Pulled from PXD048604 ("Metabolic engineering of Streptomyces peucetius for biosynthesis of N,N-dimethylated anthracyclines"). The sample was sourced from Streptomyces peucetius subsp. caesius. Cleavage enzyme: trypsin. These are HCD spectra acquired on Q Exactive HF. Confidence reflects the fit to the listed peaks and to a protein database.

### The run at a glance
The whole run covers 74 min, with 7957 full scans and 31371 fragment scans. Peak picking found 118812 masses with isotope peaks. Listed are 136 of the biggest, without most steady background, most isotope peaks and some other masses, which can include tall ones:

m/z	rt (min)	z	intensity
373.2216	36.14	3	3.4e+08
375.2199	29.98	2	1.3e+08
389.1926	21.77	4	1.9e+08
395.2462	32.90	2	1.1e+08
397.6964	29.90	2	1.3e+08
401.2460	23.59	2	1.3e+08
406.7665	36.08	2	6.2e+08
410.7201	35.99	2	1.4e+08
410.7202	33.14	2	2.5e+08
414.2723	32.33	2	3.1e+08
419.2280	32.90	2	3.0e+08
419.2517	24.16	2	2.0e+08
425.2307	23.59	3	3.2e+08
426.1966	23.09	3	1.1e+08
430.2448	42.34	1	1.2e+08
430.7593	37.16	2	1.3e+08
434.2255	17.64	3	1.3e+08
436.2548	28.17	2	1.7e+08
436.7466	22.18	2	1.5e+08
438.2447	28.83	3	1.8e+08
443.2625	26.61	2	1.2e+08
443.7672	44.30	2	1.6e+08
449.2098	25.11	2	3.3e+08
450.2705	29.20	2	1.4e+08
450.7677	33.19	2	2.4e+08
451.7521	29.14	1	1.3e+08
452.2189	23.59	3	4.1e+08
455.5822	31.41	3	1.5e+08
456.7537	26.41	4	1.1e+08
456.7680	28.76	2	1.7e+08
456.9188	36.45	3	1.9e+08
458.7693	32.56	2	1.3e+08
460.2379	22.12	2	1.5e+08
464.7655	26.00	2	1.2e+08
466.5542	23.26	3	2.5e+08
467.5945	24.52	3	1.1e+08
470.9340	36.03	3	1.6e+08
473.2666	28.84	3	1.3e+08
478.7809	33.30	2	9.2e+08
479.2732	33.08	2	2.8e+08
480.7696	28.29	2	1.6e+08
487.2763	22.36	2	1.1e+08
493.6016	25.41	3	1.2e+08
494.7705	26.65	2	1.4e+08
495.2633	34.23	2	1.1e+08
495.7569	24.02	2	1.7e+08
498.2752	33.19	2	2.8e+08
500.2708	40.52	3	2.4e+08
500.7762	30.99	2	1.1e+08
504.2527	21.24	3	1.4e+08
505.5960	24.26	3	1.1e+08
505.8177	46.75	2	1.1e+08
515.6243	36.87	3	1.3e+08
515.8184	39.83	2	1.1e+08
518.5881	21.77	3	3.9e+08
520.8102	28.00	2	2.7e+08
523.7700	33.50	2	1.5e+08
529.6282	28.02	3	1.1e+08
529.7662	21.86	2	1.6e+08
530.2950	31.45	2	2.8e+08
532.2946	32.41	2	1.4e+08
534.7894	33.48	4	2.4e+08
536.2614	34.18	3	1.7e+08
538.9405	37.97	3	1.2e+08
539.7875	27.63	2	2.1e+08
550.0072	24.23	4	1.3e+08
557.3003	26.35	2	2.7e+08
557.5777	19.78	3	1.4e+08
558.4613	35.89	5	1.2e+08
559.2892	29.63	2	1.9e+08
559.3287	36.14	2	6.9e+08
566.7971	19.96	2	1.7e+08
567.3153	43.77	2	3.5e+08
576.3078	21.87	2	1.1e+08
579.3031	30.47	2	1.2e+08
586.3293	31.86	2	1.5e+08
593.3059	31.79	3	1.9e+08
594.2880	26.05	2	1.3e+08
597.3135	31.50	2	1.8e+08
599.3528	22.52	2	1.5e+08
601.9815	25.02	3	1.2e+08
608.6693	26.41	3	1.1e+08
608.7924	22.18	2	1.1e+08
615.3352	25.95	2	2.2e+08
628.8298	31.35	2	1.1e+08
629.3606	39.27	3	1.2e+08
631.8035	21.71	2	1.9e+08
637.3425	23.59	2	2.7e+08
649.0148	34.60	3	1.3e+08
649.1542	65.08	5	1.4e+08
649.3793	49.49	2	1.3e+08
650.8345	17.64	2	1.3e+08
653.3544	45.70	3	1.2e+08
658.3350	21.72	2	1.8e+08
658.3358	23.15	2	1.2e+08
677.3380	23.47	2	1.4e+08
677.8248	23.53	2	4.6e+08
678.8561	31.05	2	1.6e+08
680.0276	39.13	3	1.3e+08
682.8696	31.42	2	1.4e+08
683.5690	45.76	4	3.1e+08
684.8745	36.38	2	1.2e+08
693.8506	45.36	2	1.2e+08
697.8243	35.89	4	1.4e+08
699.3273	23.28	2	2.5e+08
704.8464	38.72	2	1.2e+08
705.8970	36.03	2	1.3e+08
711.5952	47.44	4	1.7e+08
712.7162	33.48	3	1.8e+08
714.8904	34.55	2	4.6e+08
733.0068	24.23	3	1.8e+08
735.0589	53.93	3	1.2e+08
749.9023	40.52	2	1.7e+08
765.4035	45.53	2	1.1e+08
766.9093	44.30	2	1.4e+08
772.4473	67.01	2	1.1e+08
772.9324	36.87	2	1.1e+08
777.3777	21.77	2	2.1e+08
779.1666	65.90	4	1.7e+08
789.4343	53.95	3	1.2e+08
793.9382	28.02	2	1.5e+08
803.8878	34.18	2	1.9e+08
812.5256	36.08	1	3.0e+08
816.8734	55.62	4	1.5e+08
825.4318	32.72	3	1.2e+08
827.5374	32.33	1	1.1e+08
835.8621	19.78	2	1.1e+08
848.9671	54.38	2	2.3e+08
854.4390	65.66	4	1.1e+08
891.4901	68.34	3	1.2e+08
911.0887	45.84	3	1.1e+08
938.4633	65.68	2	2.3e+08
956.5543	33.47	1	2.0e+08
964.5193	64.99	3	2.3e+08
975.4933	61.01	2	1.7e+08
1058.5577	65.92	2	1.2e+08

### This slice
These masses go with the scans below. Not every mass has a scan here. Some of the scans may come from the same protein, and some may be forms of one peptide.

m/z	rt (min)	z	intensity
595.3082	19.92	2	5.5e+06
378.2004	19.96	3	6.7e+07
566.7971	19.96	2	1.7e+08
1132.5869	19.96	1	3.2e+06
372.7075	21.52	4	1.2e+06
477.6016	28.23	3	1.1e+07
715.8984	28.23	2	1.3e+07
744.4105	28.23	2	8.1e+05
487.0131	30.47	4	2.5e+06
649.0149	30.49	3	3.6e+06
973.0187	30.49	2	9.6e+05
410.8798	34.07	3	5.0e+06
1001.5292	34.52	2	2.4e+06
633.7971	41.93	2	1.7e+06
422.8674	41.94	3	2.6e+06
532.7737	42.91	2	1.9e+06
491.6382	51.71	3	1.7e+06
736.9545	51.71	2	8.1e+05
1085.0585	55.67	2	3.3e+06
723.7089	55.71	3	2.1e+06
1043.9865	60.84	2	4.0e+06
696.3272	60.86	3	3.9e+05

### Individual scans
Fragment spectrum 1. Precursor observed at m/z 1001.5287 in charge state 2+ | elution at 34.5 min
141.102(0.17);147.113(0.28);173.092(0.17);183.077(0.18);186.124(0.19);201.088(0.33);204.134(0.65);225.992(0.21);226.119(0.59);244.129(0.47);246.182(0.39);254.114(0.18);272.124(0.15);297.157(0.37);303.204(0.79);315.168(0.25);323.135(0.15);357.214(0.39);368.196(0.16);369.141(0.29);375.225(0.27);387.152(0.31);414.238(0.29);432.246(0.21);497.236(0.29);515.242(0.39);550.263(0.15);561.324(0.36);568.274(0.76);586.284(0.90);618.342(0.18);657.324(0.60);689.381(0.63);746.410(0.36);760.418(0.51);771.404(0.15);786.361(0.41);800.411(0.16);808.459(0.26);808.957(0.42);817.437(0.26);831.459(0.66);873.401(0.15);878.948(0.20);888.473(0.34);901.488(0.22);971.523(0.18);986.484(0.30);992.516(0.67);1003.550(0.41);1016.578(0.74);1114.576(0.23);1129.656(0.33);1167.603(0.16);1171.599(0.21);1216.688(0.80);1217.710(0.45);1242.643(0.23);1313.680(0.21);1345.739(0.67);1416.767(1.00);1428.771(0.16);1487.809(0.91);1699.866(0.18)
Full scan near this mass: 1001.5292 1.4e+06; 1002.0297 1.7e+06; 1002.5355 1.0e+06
Match: EAADKAAESLK[+57.0215]AAGASVEVK (0.65) or EAADKAAESLKAAGASVEVK[+57.0215] (0.05) or something unlisted (0.30)
These differ only in where the modification sits.
From: Large ribosomal subunit protein bL12 (rplL, A0ABY6I9Y2), if the peptide is right
What each peak is, taking the likeliest candidate: y1 = 147.113, y2 = 246.182, y3 = 375.225, y5 = 561.324, y7 = 689.381, y8 = 760.418, y9 = 831.459, y10 = 1016.578, y11 = 1129.656, y12 = 1216.688, y13 = 1345.739, y14 = 1416.767, y15 = 1487.809, y16^2 = 808.459, y18^2 = 901.488, b2 = 201.088, b3 = 272.124, b4 = 387.152, b5 = 515.242, b6 = 586.284, b7 = 657.324, b8 = 786.361, b9 = 873.401, b10 = 986.484, b11 = 1171.599, b12 = 1242.643, b13 = 1313.680, b18^2 = 878.948, y3-H2O = 357.214, b2-H2O = 183.077, b3-H2O = 254.114, b4-H2O = 369.141, b5-H2O = 497.236, b6-H2O = 568.274, a2 = 173.092, a3 = 244.129, precursor-H2O^2 = 992.516, ADK internal = 315.168, y16^2 iso1 = 808.957

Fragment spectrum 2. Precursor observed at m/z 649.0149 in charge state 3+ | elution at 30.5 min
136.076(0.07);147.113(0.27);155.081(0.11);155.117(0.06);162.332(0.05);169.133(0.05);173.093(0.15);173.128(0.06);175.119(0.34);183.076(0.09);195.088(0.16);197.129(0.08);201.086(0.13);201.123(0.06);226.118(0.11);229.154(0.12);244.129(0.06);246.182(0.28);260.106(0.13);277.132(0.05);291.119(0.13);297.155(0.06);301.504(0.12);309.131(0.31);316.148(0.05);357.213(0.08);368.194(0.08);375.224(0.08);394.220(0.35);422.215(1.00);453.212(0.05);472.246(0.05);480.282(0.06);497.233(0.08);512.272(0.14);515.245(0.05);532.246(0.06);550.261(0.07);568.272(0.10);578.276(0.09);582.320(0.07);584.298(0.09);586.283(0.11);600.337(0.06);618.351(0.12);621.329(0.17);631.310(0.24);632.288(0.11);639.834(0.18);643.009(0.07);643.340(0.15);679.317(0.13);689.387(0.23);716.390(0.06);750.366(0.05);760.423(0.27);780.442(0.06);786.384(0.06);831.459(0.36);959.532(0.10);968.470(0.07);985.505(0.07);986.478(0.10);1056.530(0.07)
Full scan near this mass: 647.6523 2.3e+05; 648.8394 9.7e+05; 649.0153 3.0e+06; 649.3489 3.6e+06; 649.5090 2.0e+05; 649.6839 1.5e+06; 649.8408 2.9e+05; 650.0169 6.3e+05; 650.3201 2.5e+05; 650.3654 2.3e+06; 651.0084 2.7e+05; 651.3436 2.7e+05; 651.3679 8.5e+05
Match: EAADKAAESLKAAGASVEVK (0.98)
From: Large ribosomal subunit protein bL12 (rplL, A0ABY6I9Y2)
What each peak is: y1 = 147.113, y2 = 246.182, y3 = 375.224, y7 = 689.387, y8 = 760.423, y9 = 831.459, y10^2 = 480.282, y18^3 = 582.320, b2 = 201.086, b5 = 515.245, b6 = 586.283, b10 = 986.478, y2-NH3 = 229.154, y3-H2O = 357.213, b2-H2O = 183.076, b5-H2O = 497.233, b6-H2O = 568.272, b10-H2O = 968.470, b12-H2O^2 = 584.298, a2 = 173.093, a3 = 244.129, precursor-H2O^3 = 643.009, precursor-NH3^3 = 643.340

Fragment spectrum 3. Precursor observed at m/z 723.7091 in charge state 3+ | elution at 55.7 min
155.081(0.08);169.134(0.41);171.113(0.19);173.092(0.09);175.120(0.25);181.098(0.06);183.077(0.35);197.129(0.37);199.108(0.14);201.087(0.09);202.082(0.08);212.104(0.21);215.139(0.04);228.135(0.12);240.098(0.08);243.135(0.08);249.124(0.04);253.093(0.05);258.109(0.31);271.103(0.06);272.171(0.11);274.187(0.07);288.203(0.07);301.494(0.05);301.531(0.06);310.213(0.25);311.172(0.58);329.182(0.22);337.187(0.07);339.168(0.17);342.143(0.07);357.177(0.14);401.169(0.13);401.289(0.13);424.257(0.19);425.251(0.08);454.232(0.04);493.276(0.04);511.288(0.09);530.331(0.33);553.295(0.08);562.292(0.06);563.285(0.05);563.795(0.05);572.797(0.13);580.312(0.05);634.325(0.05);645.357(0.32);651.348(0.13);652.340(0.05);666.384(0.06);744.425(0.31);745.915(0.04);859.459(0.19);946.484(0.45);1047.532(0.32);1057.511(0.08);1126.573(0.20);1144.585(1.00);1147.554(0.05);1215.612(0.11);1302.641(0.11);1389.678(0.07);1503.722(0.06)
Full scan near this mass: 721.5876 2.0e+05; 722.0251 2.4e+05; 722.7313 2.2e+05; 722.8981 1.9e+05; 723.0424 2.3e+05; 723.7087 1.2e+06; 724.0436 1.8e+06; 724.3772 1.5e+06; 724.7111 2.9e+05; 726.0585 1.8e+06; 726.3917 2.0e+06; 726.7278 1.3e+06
Match: EAGVPVLNSSAPTSDVDELIR (0.99)
What each peak is: y1 = 175.120, y2 = 288.203, y3 = 401.289, y4 = 530.331, y5 = 645.357, y6 = 744.425, y7 = 859.459, y8 = 946.484, y9 = 1047.532, y10 = 1144.585, y10^2 = 572.797, y11 = 1215.612, y12 = 1302.641, y13 = 1389.678, y14 = 1503.722, b2 = 201.087, b3 = 258.109, b4 = 357.177, b5 = 454.232, b6 = 553.295, b7 = 666.384, y10-H2O = 1126.573, y10-H2O^2 = 563.795, b2-H2O = 183.077, b3-H2O = 240.098, b4-H2O = 339.168, a2 = 173.092, a4 = 329.182, VP-CO internal = 169.134, PT-CO internal = 171.113, PT-H2O internal = 181.098, VP internal = 197.129, PT internal = 199.108, NS internal = 202.082, EL-CO internal = 215.139, LN internal = 228.135, EL internal = 243.135, PVL internal = 310.213, PTSD internal = 401.169, PVLN internal = 424.257, PVLNS internal = 511.288

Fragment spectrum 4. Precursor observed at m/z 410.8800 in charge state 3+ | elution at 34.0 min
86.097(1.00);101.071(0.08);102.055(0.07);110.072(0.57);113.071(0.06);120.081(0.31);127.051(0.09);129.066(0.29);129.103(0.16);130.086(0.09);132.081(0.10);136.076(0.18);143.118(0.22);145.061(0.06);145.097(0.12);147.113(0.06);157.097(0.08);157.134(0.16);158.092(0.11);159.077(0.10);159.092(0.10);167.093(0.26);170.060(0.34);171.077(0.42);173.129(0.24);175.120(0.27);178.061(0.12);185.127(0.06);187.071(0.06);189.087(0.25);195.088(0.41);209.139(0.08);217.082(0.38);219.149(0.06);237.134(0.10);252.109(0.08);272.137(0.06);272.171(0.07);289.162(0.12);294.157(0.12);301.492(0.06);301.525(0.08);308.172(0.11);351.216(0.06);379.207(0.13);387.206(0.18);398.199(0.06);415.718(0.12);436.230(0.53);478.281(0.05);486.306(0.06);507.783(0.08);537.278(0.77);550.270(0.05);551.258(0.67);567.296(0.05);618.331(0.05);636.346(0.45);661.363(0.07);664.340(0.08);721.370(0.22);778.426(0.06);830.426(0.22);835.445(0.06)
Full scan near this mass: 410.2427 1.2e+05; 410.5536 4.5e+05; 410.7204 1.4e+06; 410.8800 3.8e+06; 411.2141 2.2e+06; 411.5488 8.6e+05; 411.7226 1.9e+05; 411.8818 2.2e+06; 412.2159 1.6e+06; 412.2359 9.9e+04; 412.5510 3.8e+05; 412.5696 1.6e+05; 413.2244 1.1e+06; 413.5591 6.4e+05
Match: TDALGHVTFGGR (0.99)
What each peak is: y1 = 175.120, y3 = 289.162, y4 = 436.230, y5 = 537.278, y6 = 636.346, y7^2 = 387.206, y8 = 830.426, y8^2 = 415.718, b2 = 217.082, b8^2 = 398.199, y1-NH3 = 158.092, y3-NH3 = 272.137, y6-H2O = 618.331, a2 = 189.087, AL-CO internal = 157.134, DA-CO internal = 159.077, GH-CO internal = 167.093, AL internal = 185.127, DA internal = 187.071, GH internal = 195.088, HV-CO internal = 209.139, HV internal = 237.134, GHV internal = 294.157, LGH internal = 308.172, ALGH internal = 379.207, L/I immonium = 86.097, H immonium = 110.072, F immonium = 120.081

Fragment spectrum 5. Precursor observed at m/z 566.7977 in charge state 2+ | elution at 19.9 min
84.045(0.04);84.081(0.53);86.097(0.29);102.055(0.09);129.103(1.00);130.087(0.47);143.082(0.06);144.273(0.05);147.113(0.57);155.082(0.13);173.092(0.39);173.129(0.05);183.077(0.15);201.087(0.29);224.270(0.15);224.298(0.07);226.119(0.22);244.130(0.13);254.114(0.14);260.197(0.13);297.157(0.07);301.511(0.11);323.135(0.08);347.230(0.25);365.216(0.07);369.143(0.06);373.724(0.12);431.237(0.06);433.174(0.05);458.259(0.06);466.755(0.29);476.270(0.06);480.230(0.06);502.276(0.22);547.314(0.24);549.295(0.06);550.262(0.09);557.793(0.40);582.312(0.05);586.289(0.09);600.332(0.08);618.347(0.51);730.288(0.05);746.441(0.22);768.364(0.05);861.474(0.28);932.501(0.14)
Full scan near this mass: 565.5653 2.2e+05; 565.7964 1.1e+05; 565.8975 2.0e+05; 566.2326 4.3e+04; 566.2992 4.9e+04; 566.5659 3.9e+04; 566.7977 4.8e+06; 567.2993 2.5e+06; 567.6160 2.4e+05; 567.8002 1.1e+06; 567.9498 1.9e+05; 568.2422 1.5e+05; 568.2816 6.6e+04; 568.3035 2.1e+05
Relative to scan 2, this peptide measures about 812.44 Da lighter. The peaks in common include scan 2's b2, b6 and y1.
Match: EAADKAAESLK (0.99)
From: Large ribosomal subunit protein bL12 (rplL, A0ABY6I9Y2)
What each peak is: y1 = 147.113, y2 = 260.197, y3 = 347.230, y4 = 476.270, y5 = 547.314, y6 = 618.347, y7 = 746.441, y7^2 = 373.724, y8 = 861.474, y8^2 = 431.237, y9 = 932.501, y9^2 = 466.755, y10^2 = 502.276, b2 = 201.087, b6 = 586.289, y1-H2O = 129.103, y1-NH3 = 130.087, y4-H2O = 458.259, y6-H2O = 600.332, y7-NH3^2 = 365.216, b2-H2O = 183.077, b3-H2O = 254.114, b4-H2O = 369.143, b8-H2O = 768.364, a1 = 102.055, a2 = 173.092, a3 = 244.130, precursor-H2O^2 = 557.793, AA internal = 143.082, E-H2O immonium = 84.045, K-NH3 immonium = 84.081, L/I immonium = 86.097

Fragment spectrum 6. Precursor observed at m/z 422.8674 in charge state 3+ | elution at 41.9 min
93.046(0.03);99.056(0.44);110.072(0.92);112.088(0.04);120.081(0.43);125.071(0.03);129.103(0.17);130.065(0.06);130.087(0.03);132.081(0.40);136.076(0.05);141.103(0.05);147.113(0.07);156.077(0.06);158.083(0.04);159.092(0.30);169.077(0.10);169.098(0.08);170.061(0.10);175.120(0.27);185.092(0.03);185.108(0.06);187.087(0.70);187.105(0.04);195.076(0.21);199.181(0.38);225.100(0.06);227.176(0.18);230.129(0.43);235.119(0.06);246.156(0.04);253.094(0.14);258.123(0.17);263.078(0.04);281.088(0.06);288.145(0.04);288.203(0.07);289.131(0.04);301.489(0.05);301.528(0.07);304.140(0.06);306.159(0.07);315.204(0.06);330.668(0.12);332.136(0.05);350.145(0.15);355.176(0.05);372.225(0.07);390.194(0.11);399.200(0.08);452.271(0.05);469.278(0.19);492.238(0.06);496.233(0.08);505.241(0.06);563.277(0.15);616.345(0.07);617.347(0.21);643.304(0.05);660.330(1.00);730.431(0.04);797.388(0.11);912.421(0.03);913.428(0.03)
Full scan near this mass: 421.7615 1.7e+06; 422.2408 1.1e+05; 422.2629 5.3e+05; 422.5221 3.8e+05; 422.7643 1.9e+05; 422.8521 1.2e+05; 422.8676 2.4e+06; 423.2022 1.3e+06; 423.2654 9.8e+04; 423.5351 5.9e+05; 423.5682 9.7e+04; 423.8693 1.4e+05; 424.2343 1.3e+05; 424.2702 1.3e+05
Match: AWPDHPAWMR (0.99)
From: DJ-1/PfpI family protein (OGH68_13620, A0ABY6I603)
What each peak is: y1 = 175.120, y2 = 306.159, y3 = 492.238, y4 = 563.277, y5 = 660.330, y5^2 = 330.668, y6 = 797.388, y6^2 = 399.200, y7 = 912.421, y8^2 = 505.241, b2 = 258.123, b3 = 355.176, b5^2 = 304.140, y2-NH3 = 289.131, y5-NH3 = 643.304, y8-H2O^2 = 496.233, a2 = 230.129, PA-CO internal = 141.103, PA internal = 169.098, DH-CO internal = 225.100, HP internal = 235.119, DH internal = 253.094, PDH internal = 350.145, H immonium = 110.072, R-NH3 immonium = 112.088, W immonium = 159.092, y7 iso1 = 913.428
Looks chimeric with: LLFPGPAK (2+), giving y1 = 147.113, b2 = 227.176, y3 = 315.204, y4 = 372.225, y5 = 469.278, y6 = 616.345

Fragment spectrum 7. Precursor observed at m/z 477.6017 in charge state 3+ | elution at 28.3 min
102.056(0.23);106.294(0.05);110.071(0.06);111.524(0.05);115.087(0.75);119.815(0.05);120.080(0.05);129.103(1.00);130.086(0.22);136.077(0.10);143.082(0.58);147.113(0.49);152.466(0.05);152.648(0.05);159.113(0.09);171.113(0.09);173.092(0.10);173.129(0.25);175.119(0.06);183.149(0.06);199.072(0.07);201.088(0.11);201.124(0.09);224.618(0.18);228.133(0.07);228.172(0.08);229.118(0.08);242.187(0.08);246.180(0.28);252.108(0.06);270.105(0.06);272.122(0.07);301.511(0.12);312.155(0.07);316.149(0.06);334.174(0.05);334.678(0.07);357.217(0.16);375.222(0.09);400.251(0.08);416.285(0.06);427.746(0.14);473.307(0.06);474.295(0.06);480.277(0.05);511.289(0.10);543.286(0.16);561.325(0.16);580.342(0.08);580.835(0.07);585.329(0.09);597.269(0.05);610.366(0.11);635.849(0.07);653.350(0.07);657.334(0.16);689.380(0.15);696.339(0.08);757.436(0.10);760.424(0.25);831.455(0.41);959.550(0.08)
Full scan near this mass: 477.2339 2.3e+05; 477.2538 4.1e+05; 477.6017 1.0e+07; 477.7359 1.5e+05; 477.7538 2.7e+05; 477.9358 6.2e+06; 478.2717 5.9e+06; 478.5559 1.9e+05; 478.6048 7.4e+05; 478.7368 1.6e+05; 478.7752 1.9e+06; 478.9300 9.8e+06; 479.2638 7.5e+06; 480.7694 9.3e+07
Against scan 2, the neutral mass is about 514.24 Da lighter. Recurring here: scan 2's y1, y2, y3, y7, y8, y9 and y10^2.
Match: AAESLKAAGASVEVK (0.99)
From: Large ribosomal subunit protein bL12 (rplL, A0ABY6I9Y2)
What each peak is: y1 = 147.113, y2 = 246.180, y3 = 375.222, y4 = 474.295, y5 = 561.325, y7 = 689.380, y8 = 760.424, y9 = 831.455, y10 = 959.550, y10^2 = 480.277, y12^2 = 580.342, b2 = 143.082, b3 = 272.122, y1-H2O = 129.103, y1-NH3 = 130.086, y2-H2O = 228.172, y3-H2O = 357.217, y13-H2O^2 = 635.849, b7-H2O = 653.350, a2 = 115.087, AE-CO internal = 173.092, SL-CO internal = 173.129, AE internal = 201.088, SL internal = 201.124, VE internal = 229.118, LK internal = 242.187, SVE internal = 316.149, E immonium = 102.056

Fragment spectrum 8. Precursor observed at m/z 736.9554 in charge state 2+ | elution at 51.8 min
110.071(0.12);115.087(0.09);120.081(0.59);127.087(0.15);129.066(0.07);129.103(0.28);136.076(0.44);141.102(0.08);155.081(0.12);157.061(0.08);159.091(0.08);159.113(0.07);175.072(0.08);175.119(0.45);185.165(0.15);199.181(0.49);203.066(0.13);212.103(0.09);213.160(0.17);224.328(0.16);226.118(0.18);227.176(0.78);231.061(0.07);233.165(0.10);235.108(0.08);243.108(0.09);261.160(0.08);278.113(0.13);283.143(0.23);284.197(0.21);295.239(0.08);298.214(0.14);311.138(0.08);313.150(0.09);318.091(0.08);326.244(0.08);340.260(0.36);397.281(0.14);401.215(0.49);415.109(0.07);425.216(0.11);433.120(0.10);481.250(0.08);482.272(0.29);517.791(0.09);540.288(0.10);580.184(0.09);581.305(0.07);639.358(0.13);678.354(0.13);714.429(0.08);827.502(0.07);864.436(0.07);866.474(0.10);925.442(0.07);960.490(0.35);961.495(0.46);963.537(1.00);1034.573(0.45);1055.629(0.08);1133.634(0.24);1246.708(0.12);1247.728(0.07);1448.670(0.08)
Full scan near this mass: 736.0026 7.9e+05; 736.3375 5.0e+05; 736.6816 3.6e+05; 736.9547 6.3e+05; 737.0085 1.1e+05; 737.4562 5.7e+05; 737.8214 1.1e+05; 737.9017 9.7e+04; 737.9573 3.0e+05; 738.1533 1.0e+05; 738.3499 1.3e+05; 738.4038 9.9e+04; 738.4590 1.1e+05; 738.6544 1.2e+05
Match: LLLVAPNIVHVER (0.99)
What each peak is: y1 = 175.119, y4 = 540.288, y5 = 639.358, y8 = 963.537, y8^2 = 482.272, y9 = 1034.573, y9^2 = 517.791, y10 = 1133.634, b2 = 227.176, b3 = 340.260, a2 = 199.181, LVA internal = 284.197, LLV internal = 326.244, LLVA internal = 397.281, H immonium = 110.071
Looks chimeric with: SDDDFIFYNQPQGPGVSYR (3+), giving b2 = 203.066, b3 = 318.091, y3 = 425.216, b4 = 433.120, b5 = 580.184, y5 = 581.305, y6 = 678.354, y9 = 960.490

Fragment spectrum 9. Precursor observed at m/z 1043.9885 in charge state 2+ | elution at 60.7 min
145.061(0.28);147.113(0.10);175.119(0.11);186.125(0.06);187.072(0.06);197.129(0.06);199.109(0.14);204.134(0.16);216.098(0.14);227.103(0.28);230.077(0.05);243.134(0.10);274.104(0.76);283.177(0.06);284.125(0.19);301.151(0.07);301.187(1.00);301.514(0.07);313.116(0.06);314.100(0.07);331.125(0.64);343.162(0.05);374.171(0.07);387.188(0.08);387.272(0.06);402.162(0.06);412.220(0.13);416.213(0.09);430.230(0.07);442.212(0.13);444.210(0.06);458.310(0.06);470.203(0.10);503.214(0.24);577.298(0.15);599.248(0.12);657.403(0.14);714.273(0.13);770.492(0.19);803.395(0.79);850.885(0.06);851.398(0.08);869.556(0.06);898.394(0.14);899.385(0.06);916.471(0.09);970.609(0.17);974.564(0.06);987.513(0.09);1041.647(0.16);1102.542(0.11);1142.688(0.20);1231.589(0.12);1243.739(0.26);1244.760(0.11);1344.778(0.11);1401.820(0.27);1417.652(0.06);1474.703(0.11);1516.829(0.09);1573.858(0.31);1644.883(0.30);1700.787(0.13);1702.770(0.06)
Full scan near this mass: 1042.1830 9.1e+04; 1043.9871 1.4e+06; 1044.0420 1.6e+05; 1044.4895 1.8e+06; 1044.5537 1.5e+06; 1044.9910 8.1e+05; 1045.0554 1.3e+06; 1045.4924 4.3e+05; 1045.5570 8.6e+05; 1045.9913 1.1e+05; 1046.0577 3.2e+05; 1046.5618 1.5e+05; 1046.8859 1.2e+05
Match: SGELPEGWEDALPEFEPGK (0.99)
What each peak is: y1 = 147.113, y2 = 204.134, y3 = 301.187, y4 = 430.230, y5 = 577.298, y7 = 803.395, y8 = 916.471, y9 = 987.513, y10 = 1102.542, y11 = 1231.589, y12 = 1417.652, y13 = 1474.703, y15 = 1700.787, y15^2 = 850.885, b2 = 145.061, b3 = 274.104, b4 = 387.188, y2-H2O = 186.125, y3-H2O = 283.177, y4-H2O = 412.220, GE internal = 187.072, PE-CO internal = 199.109, PE internal = 227.103, EL internal = 243.134, PEG internal = 284.125, PEF internal = 374.171, PEGW internal = 470.203, PEFE internal = 503.214, PEGWE internal = 599.248, PEGWED internal = 714.273

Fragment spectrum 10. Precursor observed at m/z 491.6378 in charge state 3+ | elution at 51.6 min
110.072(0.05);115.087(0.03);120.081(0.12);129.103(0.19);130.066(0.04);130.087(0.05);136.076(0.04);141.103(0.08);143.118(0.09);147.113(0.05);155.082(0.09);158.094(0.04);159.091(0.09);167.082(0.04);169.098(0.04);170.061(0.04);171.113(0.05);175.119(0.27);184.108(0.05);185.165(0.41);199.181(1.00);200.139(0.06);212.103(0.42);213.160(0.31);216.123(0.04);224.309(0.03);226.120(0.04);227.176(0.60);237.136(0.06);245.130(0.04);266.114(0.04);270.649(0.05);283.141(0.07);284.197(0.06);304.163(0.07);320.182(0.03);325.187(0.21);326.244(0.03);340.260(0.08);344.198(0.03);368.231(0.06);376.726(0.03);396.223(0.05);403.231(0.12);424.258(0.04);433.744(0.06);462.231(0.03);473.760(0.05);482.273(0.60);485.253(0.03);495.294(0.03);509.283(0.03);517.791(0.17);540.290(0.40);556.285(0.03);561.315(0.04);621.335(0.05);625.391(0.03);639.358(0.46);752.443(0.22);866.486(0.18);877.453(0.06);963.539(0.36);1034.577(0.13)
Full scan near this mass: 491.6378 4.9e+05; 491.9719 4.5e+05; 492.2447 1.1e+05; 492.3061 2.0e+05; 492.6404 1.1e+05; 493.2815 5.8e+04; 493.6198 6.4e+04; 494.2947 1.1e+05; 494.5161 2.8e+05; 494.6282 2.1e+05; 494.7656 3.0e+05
Same neutral mass as scan 8, at another charge and at about the same time. Shared peaks include that scan's b3, y1, y4, y5, y8, y8^2, y9 and y9^2.
Match: LLLVAPNIVHVER (0.99)
What each peak is: y1 = 175.119, y2 = 304.163, y3 = 403.231, y4 = 540.290, y4^2 = 270.649, y5 = 639.358, y5^2 = 320.182, y6 = 752.443, y6^2 = 376.726, y7 = 866.486, y7^2 = 433.744, y8 = 963.539, y8^2 = 482.273, y9 = 1034.577, y9^2 = 517.791, b2 = 227.176, b3 = 340.260, y1-NH3 = 158.094, y8-NH3^2 = 473.760, y9-NH3^2 = 509.283, a2 = 199.181, AP-CO internal = 141.103, VA-CO internal = 143.118, AP internal = 169.098, VA internal = 171.113, PN-CO internal = 184.108, LV-CO internal = 185.165, PN internal = 212.103, LV internal = 213.160, VH internal = 237.136, APN internal = 283.141, LVA internal = 284.197, PNI internal = 325.187, LLV internal = 326.244, APNI internal = 396.223, PNIV internal = 424.258, PNIVH internal = 561.315, H immonium = 110.072

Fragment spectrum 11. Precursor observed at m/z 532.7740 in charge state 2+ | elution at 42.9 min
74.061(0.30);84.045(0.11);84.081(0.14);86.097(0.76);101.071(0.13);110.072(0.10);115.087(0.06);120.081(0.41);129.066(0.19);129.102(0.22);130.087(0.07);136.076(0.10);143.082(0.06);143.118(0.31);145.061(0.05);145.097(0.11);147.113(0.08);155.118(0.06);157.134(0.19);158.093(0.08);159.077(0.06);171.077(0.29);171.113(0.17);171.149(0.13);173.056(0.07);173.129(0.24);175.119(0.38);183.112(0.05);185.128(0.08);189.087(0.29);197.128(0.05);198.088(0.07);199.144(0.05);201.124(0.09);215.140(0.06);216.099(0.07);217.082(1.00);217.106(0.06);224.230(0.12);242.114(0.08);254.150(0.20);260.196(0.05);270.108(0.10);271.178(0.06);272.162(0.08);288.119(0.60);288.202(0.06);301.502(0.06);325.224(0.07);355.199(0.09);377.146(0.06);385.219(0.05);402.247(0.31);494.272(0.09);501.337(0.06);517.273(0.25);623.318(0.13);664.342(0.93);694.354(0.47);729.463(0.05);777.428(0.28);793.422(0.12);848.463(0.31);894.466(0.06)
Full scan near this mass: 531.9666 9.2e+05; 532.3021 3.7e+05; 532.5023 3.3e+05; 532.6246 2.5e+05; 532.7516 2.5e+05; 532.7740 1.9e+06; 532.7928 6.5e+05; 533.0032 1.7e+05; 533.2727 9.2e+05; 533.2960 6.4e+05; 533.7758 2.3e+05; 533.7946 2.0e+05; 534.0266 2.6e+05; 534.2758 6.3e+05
Match: no reliable match

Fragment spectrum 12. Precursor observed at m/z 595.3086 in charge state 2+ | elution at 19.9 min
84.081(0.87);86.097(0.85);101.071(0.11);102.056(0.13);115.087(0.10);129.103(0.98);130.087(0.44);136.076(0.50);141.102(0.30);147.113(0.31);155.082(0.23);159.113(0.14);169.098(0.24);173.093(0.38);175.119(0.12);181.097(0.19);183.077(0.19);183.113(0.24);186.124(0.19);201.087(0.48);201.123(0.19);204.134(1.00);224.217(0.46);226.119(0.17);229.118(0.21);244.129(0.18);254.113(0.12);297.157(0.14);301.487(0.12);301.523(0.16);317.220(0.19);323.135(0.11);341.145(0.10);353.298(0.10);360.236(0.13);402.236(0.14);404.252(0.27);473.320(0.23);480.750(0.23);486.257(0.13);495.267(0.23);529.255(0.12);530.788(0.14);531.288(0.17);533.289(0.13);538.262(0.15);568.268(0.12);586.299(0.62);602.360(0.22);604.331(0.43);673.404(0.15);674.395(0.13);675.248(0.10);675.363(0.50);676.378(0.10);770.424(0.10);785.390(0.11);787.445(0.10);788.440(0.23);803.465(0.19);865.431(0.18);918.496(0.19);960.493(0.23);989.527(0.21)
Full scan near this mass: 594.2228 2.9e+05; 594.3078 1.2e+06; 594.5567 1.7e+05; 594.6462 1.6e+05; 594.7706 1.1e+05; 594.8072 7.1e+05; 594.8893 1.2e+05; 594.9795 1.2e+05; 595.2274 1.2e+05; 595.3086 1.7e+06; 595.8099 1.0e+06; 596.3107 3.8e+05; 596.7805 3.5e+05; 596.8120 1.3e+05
Match: unidentified

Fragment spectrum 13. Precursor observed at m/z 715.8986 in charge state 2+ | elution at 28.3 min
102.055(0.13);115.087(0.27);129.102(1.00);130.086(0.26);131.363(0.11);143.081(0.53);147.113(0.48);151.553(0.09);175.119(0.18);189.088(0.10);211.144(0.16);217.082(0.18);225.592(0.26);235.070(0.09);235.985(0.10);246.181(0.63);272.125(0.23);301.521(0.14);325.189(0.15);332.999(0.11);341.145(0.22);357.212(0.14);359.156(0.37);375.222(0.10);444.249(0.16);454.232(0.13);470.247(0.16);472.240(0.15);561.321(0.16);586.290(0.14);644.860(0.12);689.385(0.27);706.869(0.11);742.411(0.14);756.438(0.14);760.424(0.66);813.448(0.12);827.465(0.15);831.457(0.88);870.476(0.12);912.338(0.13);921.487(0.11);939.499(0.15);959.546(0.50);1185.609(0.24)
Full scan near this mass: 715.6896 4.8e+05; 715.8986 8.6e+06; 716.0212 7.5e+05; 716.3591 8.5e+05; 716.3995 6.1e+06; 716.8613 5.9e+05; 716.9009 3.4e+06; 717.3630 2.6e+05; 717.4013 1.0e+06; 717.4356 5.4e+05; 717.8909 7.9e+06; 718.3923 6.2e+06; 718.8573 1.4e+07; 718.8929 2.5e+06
Same neutral mass as scan 7, in a different charge state and at about the same time. The peaks in common include scan 7's y1, y2, y3, y5, y7, y8, y9 and y10.
Match: AAESLKAAGASVEVK (0.99)
From: Large ribosomal subunit protein bL12 (rplL, A0ABY6I9Y2)
What each peak is: y1 = 147.113, y2 = 246.181, y3 = 375.222, y5 = 561.321, y7 = 689.385, y8 = 760.424, y9 = 831.457, y10 = 959.546, y13^2 = 644.860, b2 = 143.081, b3 = 272.125, b4 = 359.156, b5 = 472.240, b8 = 742.411, b10 = 870.476, b13 = 1185.609, y1-H2O = 129.102, y1-NH3 = 130.086, y3-H2O = 357.212, y9-H2O = 813.448, b4-H2O = 341.145, b5-H2O = 454.232, b11-H2O = 939.499, b11-H2O^2 = 470.247, a2 = 115.087, ES-CO internal = 189.088, ES internal = 217.082, E immonium = 102.055

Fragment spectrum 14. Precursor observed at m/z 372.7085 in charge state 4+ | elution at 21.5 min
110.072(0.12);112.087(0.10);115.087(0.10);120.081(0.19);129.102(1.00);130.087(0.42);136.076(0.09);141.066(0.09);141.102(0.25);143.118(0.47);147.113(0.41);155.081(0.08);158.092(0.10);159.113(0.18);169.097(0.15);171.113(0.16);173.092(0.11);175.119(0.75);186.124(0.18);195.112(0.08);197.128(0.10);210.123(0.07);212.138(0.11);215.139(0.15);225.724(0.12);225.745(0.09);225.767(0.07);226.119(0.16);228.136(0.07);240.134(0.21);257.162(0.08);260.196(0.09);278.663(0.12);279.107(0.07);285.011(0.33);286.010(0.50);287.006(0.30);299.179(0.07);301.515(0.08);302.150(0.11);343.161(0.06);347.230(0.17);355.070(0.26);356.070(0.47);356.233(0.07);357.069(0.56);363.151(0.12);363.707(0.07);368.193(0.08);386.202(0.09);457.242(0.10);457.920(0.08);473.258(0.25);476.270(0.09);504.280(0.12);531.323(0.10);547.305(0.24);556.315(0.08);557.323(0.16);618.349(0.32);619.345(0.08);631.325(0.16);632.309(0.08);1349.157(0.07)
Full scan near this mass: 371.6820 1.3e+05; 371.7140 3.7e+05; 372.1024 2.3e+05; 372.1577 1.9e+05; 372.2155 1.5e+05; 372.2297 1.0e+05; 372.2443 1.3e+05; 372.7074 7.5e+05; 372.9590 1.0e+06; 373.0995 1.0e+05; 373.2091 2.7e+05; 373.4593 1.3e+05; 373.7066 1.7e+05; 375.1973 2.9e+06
Match: [+57.0215]-VAKEAADKAAESLK (0.50) or VAK[+57.0215]EAADKAAESLK (0.20) or something unlisted (0.30)
These differ only in where the modification sits.
From: Large ribosomal subunit protein bL12 (rplL, A0ABY6I9Y2), if the peptide is right
What each peak is, taking the likeliest candidate: y1 = 147.113, y2 = 260.196, y3 = 347.230, y4 = 476.270, y5 = 547.305, y6 = 618.349, b2 = 228.136, b3 = 356.233, b5 = 556.315, b5^2 = 278.663, y1-NH3 = 130.087, b2-H2O = 210.123, a1 = 129.102, AADK internal = 386.202

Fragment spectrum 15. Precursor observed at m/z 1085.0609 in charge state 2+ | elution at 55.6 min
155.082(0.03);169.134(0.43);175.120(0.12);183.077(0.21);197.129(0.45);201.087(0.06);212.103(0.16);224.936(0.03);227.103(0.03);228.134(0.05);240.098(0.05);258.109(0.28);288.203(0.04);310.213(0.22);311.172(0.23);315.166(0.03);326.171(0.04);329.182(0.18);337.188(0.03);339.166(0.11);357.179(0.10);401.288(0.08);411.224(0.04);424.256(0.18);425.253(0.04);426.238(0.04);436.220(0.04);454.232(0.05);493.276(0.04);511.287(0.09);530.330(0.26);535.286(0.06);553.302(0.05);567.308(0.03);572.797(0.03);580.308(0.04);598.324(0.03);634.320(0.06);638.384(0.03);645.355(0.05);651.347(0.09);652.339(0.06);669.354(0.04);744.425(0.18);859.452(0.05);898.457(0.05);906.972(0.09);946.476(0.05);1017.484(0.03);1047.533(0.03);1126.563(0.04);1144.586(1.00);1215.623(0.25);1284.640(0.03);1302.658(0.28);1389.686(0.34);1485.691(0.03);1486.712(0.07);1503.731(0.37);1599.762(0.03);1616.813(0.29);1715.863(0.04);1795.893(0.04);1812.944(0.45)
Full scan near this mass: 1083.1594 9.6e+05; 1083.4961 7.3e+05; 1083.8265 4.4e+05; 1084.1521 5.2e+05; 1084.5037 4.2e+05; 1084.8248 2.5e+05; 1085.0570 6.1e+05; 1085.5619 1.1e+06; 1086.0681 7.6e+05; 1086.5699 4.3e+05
Same neutral mass as scan 3, at another charge and at about the same time. Shared peaks include that scan's y8, y9, y10, y10^2, y11, y12, y13 and y14.
Match: EAGVPVLNSSAPTSDVDELIR (0.99)
What each peak is: y1 = 175.120, y2 = 288.203, y3 = 401.288, y4 = 530.330, y5 = 645.355, y6 = 744.425, y7 = 859.452, y8 = 946.476, y9 = 1047.533, y10 = 1144.586, y10^2 = 572.797, y11 = 1215.623, y12 = 1302.658, y13 = 1389.686, y14 = 1503.731, y15 = 1616.813, y17 = 1812.944, y17^2 = 906.972, b2 = 201.087, b3 = 258.109, b4 = 357.179, b5 = 454.232, b6 = 553.302, y12-H2O = 1284.640, y14-NH3 = 1486.712, y17-NH3 = 1795.893, y17-NH3^2 = 898.457, b2-H2O = 183.077, b3-H2O = 240.098, b4-H2O = 339.166, b5-H2O = 436.220, b6-H2O = 535.286, a4 = 329.182, a5 = 426.238, VP-CO internal = 169.134, VP internal = 197.129, LN internal = 228.134, PVL internal = 310.213, LNS internal = 315.166, PVLN internal = 424.256, PVLNS internal = 511.287, PVLNSS internal = 598.324

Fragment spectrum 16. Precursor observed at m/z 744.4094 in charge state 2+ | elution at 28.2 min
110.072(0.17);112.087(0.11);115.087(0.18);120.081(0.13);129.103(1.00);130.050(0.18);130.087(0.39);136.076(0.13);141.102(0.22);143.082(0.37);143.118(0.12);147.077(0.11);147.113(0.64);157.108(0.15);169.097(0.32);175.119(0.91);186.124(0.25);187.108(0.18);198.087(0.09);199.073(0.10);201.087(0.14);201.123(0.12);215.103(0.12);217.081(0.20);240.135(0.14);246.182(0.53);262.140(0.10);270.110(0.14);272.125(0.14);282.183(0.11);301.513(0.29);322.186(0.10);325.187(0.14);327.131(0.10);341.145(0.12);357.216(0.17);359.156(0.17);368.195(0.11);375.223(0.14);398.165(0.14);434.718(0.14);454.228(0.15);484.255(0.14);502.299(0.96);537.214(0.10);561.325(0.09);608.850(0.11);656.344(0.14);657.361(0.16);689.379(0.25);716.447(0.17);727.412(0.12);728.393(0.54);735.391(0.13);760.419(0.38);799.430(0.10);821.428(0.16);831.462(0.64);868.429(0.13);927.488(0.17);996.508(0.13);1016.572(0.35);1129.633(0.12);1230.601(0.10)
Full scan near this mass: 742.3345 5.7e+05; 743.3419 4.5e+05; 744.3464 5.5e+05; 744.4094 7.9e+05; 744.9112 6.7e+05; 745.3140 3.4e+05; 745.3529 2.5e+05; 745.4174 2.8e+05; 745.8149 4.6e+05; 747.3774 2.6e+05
Compared with scan 7, the neutral mass is about 57.02 Da heavier. The peaks in common include that scan's b3, y1, y2, y3, y5, y7, y8 and y9. Moved by the same mass, divided by the ion's charge: scan 7's y10 to 1016.572, y12^2 to 608.850.
Match: AAESLK[+57.0215]AAGASVEVK (0.90)
From: Large ribosomal subunit protein bL12 (rplL, A0ABY6I9Y2)
What each peak is: y1 = 147.113, y2 = 246.182, y3 = 375.223, y5 = 561.325, y7 = 689.379, y8 = 760.419, y9 = 831.462, y10 = 1016.572, y12^2 = 608.850, b2 = 143.082, b3 = 272.125, b4 = 359.156, b6 = 657.361, b7 = 728.393, b8 = 799.430, b10 = 927.488, y1-H2O = 129.103, y1-NH3 = 130.087, y3-H2O = 357.216, b4-H2O = 341.145, b5-H2O = 454.228, b11-H2O = 996.508, a2 = 115.087, SV-H2O internal = 169.097, SV internal = 187.108, ES-H2O internal = 199.073, AE internal = 201.087, SL internal = 201.123, ES internal = 217.081

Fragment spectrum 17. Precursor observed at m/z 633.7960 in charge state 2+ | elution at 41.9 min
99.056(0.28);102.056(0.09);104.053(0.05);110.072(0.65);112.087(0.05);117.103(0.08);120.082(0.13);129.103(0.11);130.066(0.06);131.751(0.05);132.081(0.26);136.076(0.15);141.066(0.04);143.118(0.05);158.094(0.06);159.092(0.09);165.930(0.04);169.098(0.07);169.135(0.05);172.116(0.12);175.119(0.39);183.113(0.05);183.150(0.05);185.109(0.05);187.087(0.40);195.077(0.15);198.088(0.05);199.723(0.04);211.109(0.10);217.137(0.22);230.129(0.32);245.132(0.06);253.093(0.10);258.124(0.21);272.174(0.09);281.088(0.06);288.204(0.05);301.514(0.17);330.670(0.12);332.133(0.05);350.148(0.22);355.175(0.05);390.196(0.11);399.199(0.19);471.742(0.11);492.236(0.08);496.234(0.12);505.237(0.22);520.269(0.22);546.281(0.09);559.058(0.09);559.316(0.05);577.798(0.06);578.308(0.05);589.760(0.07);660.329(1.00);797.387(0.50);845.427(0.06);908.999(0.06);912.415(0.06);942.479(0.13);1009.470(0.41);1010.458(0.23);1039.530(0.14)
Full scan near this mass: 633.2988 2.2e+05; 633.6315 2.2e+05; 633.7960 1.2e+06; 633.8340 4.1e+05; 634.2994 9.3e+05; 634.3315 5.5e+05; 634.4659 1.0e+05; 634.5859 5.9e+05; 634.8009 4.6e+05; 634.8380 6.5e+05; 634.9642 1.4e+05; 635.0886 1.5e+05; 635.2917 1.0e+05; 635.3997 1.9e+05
Same neutral mass as scan 6, in a different charge state and at about the same time. Shared peaks include scan 6's y1, y3, y5, y5^2, y6, y6^2, y7 and y8^2.
Match: AWPDHPAWMR (0.99)
From: DJ-1/PfpI family protein (OGH68_13620, A0ABY6I603)
What each peak is: y1 = 175.119, y3 = 492.236, y5 = 660.329, y5^2 = 330.670, y6 = 797.387, y6^2 = 399.199, y7 = 912.415, y8 = 1009.470, y8^2 = 505.237, b2 = 258.124, b3 = 355.175, y1-NH3 = 158.094, y8-H2O^2 = 496.234, y9-NH3^2 = 589.760, a2 = 230.129, PA internal = 169.098, DH internal = 253.093, PDH internal = 350.148, M immonium = 104.053, H immonium = 110.072, R-NH3 immonium = 112.087, W immonium = 159.092

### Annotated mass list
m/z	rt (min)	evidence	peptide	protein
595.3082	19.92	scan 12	unknown	-
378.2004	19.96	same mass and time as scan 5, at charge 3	EAADKAAESLK	rplL
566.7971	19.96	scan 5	EAADKAAESLK	rplL
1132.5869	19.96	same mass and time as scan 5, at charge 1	EAADKAAESLK	rplL
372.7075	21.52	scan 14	[+57.0215]-VAKEAADKAAESLK (only a guess)	rplL, if the peptide is right
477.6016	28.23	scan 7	AAESLKAAGASVEVK	rplL
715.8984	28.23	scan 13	AAESLKAAGASVEVK	rplL
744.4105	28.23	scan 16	AAESLK[+57.0215]AAGASVEVK	rplL
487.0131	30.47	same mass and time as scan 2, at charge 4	EAADKAAESLKAAGASVEVK	rplL
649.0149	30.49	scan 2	EAADKAAESLKAAGASVEVK	rplL
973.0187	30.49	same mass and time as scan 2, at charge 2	EAADKAAESLKAAGASVEVK	rplL
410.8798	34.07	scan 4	TDALGHVTFGGR	-
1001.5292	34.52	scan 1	EAADKAAESLK[+57.0215]AAGASVEVK (uncertain)	rplL, if the peptide is right
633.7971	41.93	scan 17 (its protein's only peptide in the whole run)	AWPDHPAWMR	DJ-1/PfpI family protein (A0ABY6I603) (rests on one peptide)
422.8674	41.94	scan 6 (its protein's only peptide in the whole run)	AWPDHPAWMR	DJ-1/PfpI family protein (A0ABY6I603) (rests on one peptide)
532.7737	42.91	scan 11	unknown	-
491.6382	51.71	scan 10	LLLVAPNIVHVER	-
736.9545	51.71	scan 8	LLLVAPNIVHVER	-
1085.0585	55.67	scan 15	EAGVPVLNSSAPTSDVDELIR	-
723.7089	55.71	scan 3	EAGVPVLNSSAPTSDVDELIR	-
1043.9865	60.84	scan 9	SGELPEGWEDALPEFEPGK	-
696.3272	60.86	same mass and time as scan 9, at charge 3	SGELPEGWEDALPEFEPGK	-

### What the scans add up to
- Scans 2, 5, 7, 13 and 16: 3 peptides of Large ribosomal subunit protein bL12 (rplL, A0ABY6I9Y2). These scans cover residues 108-127 of its 127 residues. Scans 1 and 14 may belong here too.